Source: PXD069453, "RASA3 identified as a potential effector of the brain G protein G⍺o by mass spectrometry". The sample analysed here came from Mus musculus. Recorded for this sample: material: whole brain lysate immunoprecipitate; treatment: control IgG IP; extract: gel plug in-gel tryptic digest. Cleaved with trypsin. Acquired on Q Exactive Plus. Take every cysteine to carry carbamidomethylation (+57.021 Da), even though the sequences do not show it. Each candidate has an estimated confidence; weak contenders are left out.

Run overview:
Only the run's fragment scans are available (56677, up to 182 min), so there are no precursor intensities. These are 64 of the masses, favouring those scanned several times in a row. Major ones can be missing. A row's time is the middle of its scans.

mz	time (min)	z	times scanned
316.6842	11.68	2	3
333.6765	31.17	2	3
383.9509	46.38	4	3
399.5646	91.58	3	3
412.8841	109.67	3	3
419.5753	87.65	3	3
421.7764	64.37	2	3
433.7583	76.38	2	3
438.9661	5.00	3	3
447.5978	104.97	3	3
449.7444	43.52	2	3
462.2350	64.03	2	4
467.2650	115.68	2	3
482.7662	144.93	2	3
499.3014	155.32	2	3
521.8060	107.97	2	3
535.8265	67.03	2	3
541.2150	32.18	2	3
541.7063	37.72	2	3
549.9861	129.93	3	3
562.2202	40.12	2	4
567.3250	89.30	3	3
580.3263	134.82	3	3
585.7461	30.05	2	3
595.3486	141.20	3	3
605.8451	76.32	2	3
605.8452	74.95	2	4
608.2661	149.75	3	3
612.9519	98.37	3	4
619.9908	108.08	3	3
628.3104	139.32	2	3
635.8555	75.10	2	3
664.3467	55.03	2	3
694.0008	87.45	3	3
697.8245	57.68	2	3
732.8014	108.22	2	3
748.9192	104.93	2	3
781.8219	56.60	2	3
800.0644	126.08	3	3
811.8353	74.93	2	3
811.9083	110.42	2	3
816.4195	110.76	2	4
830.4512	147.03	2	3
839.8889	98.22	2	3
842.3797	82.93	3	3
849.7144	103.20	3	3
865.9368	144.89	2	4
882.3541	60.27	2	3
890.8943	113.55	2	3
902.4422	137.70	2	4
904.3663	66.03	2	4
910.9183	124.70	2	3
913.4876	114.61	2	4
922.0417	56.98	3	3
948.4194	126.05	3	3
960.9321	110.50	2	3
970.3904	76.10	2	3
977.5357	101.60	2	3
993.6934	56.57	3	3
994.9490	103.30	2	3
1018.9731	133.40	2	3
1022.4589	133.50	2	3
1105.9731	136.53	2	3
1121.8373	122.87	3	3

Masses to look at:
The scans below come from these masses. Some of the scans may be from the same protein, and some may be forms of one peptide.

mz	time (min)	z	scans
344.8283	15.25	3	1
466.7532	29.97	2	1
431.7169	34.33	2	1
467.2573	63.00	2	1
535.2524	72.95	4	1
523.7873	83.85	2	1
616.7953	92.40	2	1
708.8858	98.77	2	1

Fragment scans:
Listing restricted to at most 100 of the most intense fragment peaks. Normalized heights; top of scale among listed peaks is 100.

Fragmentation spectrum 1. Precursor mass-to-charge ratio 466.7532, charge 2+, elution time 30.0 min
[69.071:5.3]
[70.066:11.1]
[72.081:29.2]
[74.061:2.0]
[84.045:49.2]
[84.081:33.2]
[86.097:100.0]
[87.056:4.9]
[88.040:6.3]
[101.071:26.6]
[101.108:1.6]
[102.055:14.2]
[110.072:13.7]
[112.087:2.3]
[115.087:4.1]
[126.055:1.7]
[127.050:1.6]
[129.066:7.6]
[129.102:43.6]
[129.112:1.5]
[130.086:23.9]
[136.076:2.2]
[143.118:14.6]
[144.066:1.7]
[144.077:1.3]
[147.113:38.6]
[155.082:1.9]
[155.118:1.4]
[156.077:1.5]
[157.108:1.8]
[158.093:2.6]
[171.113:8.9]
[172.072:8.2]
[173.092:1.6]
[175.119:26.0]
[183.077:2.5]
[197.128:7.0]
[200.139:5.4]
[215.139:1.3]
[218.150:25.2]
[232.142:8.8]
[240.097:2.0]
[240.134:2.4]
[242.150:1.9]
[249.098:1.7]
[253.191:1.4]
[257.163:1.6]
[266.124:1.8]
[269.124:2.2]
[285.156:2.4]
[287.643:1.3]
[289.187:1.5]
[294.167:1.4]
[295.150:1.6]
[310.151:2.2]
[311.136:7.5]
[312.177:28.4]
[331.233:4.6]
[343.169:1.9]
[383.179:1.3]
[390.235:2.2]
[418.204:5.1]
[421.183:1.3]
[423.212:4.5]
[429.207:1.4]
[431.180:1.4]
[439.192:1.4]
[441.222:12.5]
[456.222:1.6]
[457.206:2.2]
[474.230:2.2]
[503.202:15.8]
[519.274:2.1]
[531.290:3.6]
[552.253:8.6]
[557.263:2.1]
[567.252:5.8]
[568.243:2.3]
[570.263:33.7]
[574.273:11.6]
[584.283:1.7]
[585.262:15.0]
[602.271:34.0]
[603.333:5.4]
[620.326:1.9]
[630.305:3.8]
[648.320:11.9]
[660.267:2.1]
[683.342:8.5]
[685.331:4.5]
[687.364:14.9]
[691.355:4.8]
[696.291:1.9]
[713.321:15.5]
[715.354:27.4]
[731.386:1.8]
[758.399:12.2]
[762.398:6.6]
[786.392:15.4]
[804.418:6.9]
Best hit: RGECVLAK (very high)
Annotation:
147.113 → y1
218.150 → y2
331.233 → y3
343.169 → b3
503.202 → b4
602.271 → b5
715.354 → b6
786.392 → b7
129.102 → y1-H2O
130.086 → y1-NH3
200.139 → y2-H2O
129.112 → a1
574.273 → a5
687.364 → a6
758.399 → a7
72.081 → imm V
84.045 → imm E-H2O
84.081 → imm K-NH3
86.097 → imm L/I
101.108 → imm K
102.055 → imm E
112.087 → imm R-NH3

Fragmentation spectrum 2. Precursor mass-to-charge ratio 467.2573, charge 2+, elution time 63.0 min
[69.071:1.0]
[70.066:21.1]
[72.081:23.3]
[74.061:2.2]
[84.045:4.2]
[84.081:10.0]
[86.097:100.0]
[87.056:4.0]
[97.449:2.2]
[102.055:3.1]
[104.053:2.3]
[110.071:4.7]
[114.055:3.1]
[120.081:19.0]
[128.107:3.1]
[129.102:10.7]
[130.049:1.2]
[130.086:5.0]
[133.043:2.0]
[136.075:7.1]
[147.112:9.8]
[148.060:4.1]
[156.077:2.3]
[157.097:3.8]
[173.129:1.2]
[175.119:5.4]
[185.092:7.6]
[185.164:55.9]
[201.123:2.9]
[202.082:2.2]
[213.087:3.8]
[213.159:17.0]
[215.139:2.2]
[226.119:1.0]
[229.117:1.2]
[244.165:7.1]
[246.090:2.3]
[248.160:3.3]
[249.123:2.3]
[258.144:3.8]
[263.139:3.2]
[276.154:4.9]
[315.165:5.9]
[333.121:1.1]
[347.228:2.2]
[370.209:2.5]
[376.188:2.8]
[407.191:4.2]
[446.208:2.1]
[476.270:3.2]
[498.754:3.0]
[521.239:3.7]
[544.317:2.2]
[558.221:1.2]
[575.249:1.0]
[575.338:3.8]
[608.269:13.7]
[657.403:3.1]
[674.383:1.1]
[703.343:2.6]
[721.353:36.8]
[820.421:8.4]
Best hit: IVLSNMEK (very high)
Annotation:
147.112 → y1
276.154 → y2
407.191 → y3
521.239 → y4
608.269 → y5
721.353 → y6
820.421 → y7
213.159 → b2
129.102 → y1-H2O
130.086 → y1-NH3
258.144 → y2-H2O
703.343 → y6-H2O
185.164 → a2
173.129 → LS-CO internal
201.123 → LS internal
202.082 → SN internal
246.090 → NM internal
315.165 → LSN internal
333.121 → SNM internal
446.208 → LSNM internal
72.081 → imm V
84.045 → imm E-H2O
84.081 → imm K-NH3
86.097 → imm L/I
87.056 → imm N
102.055 → imm E
104.053 → imm M

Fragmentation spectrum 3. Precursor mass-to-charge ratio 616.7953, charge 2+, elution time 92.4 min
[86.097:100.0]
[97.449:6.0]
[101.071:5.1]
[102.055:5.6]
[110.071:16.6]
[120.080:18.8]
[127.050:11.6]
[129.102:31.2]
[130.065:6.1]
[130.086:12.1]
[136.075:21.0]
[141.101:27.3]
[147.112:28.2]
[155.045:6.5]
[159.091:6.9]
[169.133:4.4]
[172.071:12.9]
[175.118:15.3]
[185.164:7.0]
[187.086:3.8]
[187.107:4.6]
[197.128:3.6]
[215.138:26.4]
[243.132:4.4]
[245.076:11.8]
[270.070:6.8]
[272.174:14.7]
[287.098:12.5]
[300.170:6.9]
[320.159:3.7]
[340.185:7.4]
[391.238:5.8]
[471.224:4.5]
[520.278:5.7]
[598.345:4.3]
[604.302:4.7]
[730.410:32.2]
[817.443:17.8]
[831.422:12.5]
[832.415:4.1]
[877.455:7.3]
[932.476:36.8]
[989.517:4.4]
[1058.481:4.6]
Best hit: GNDESPIEMIK (very high)
Annotation:
147.112 → y1
391.238 → y3
520.278 → y4
730.410 → y6
817.443 → y7
172.071 → b2
287.098 → b3
129.102 → y1-H2O
130.086 → y1-NH3
155.045 → b2-NH3
270.070 → b3-NH3
215.138 → IE-CO internal
243.132 → IE internal
245.076 → DE internal
340.185 → PIE internal
471.224 → PIEM internal
86.097 → imm L/I
102.055 → imm E

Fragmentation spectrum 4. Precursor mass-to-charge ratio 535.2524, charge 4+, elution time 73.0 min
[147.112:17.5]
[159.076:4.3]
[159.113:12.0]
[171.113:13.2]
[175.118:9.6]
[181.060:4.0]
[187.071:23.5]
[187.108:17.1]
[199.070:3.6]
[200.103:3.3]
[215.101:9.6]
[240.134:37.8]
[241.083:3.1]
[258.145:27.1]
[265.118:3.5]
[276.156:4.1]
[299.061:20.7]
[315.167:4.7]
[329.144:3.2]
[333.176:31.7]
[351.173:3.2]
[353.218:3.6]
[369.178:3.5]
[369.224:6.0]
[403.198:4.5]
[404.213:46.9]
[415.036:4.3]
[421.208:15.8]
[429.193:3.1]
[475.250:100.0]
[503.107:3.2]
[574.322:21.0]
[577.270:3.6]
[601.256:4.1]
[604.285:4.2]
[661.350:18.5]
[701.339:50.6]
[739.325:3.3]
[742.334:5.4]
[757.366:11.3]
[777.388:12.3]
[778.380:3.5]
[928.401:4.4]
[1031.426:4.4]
Best hit: EKYPCHSFIGEESVAAGEK (very high)
Annotation:
147.112 → y1
276.156 → y2
333.176 → y3
404.213 → y4
475.250 → y5
574.322 → y6
661.350 → y7
258.145 → b2
421.208 → b3
739.325 → b12 2+
315.167 → y3-H2O
240.134 → b2-H2O
403.198 → b3-H2O
159.076 → GE-CO internal
159.113 → SV-CO internal
171.113 → IG internal
187.071 → GE internal
187.108 → SV internal
200.103 → AAG internal
329.144 → AAGE internal
742.334 → PCHSFI internal

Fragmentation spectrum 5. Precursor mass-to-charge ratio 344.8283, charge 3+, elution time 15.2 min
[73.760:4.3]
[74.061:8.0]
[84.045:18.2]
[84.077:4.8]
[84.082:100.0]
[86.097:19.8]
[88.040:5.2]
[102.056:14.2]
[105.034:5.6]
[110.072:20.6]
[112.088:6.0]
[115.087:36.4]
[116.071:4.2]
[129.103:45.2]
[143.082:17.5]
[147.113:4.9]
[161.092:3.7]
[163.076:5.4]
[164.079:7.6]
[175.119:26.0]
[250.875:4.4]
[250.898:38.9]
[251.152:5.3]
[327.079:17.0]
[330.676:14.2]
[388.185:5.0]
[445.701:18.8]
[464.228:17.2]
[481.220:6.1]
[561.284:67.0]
Best hit: AADDAERER (very high)
Annotation:
175.119 → y1
330.676 → y5 2+
388.185 → y6 2+
445.701 → y7 2+
481.220 → y8 2+
143.082 → b2
115.087 → a2
84.045 → imm E-H2O
88.040 → imm D
102.056 → imm E
112.088 → imm R-NH3

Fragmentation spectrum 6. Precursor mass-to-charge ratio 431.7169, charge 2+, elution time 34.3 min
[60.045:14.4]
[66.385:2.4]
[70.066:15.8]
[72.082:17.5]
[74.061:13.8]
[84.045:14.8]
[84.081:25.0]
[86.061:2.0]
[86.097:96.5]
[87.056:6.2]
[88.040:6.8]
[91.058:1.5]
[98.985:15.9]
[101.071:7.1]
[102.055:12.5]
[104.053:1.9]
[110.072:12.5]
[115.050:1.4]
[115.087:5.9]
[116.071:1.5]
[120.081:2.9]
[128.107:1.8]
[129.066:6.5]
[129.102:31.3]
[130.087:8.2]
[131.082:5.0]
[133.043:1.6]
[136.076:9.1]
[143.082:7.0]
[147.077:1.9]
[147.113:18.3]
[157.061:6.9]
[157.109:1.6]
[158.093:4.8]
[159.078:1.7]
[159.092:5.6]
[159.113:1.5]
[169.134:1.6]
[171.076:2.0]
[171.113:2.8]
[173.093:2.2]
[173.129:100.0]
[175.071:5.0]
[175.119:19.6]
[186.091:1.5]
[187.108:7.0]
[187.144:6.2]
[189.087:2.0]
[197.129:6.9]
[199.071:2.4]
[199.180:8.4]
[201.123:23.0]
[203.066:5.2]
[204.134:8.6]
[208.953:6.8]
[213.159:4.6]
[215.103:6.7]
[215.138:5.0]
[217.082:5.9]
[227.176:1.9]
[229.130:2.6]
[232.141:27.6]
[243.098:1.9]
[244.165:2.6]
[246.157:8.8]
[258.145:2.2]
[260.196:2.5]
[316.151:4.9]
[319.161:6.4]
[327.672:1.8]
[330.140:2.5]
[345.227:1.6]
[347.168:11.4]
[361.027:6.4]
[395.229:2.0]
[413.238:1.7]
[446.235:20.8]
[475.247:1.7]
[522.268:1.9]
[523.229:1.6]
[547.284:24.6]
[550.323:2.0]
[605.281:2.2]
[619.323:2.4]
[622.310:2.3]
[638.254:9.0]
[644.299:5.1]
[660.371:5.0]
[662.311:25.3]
Best hit: SLDTVN(+0.98)GR (very high)
Annotation:
175.119 → y1
232.141 → y2
347.168 → y3
446.235 → y4
547.284 → y5
662.311 → y6
201.123 → b2
316.151 → b3
157.109 → y1-H2O
158.093 → y1-NH3
330.140 → y3-NH3
644.299 → y6-H2O
60.045 → a1
173.129 → a2
187.108 → VN(+0.98)-CO internal
189.087 → DT-CO internal
199.071 → DT-H2O internal
215.103 → VN(+0.98) internal
217.082 → DT internal
72.082 → imm V
74.061 → imm T
86.097 → imm L/I
88.040 → imm D

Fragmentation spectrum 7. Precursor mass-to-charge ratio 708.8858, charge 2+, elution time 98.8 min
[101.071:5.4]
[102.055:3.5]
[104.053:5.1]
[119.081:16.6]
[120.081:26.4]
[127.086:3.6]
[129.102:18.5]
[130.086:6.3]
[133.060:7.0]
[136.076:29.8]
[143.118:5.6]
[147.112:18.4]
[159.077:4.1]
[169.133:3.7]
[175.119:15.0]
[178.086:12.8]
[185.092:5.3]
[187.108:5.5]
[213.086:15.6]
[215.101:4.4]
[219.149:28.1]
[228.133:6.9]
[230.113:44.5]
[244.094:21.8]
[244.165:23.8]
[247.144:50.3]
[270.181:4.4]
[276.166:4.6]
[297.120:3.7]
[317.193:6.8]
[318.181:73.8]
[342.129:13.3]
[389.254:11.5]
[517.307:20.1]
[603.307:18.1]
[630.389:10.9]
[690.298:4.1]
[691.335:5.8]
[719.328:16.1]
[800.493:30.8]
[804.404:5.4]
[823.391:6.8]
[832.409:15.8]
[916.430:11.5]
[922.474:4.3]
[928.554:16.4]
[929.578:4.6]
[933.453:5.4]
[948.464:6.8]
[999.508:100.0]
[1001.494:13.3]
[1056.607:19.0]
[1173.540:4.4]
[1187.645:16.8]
Best hit: TQMQQGLISIAAR (very high)
Annotation:
175.119 → y1
317.193 → y3
517.307 → y5
630.389 → y6
800.493 → y8
928.554 → y9
1056.607 → y10
1187.645 → y11
230.113 → b2
213.086 → b2-NH3
101.071 → imm Q
104.053 → imm M

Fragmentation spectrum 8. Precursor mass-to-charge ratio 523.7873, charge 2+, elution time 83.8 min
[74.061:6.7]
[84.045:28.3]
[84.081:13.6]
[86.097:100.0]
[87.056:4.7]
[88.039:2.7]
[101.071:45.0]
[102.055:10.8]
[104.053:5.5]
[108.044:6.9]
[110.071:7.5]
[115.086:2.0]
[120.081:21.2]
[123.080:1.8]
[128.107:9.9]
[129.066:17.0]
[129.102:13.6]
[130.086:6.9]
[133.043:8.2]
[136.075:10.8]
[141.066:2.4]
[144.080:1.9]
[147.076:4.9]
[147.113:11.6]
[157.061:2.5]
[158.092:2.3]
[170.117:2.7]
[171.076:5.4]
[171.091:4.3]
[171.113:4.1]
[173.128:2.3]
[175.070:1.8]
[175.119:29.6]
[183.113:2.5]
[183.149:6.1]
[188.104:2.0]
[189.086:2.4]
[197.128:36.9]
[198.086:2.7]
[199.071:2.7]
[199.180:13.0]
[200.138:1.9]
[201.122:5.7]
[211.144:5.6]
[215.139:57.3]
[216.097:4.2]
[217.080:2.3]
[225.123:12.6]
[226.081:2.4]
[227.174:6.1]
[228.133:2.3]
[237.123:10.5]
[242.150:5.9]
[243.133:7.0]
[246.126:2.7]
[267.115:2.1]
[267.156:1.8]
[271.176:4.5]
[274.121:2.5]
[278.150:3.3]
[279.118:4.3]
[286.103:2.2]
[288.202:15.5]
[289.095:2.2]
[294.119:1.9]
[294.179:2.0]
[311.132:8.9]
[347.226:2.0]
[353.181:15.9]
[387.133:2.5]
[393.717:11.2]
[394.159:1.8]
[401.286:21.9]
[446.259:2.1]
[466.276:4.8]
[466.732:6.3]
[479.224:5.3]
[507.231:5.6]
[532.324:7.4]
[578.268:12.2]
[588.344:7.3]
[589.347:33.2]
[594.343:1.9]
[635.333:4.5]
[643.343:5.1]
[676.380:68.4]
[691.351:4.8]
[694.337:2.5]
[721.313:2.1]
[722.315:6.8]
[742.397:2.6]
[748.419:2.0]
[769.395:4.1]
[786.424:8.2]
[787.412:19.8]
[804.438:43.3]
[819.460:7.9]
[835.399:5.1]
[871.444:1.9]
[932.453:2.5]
Best hit: EIQSGMLLR (very high)
Annotation:
175.119 → y1
288.202 → y2
401.286 → y3
532.324 → y4
589.347 → y5
676.380 → y6
804.438 → y7
243.133 → b2
158.092 → y1-NH3
271.176 → y2-NH3
786.424 → y7-H2O
787.412 → y7-NH3
393.717 → y7-H2O 2+
225.123 → b2-H2O
353.181 → b3-H2O
102.055 → a1
215.139 → a2
188.104 → QS-CO internal
198.086 → QS-H2O internal
199.180 → LL-CO internal
216.097 → QS internal
227.174 → LL internal
242.150 → IQ internal
84.045 → imm E-H2O
86.097 → imm L/I
101.071 → imm Q
104.053 → imm M

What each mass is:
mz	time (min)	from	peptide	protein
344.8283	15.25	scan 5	AADDAERER	Csnk1d
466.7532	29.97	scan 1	RGECVLAK	Gphn
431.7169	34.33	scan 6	SLDTVN(+0.98)GR	a variant or close relative of Inpp4a
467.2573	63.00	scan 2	IVLSNMEK	Impa1
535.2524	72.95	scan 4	EKYPCHSFIGEESVAAGEK	Impa1
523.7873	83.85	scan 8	EIQSGMLLR	Inpp4a
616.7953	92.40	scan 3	GNDESPIEMIK	Wdr11
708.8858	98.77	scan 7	TQMQQGLISIAAR	Ralgapa1

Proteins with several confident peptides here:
- Scans 2 and 4: 2 peptides of Inositol monophosphatase 1 (Impa1, O55023). These scans cover residues 60-78 and 174-181 of its 277 residues.
- Scans 6 and 8: 2 peptides of Inositol polyphosphate-4-phosphatase type I A (Inpp4a, Q9EPW0) or of its close relatives.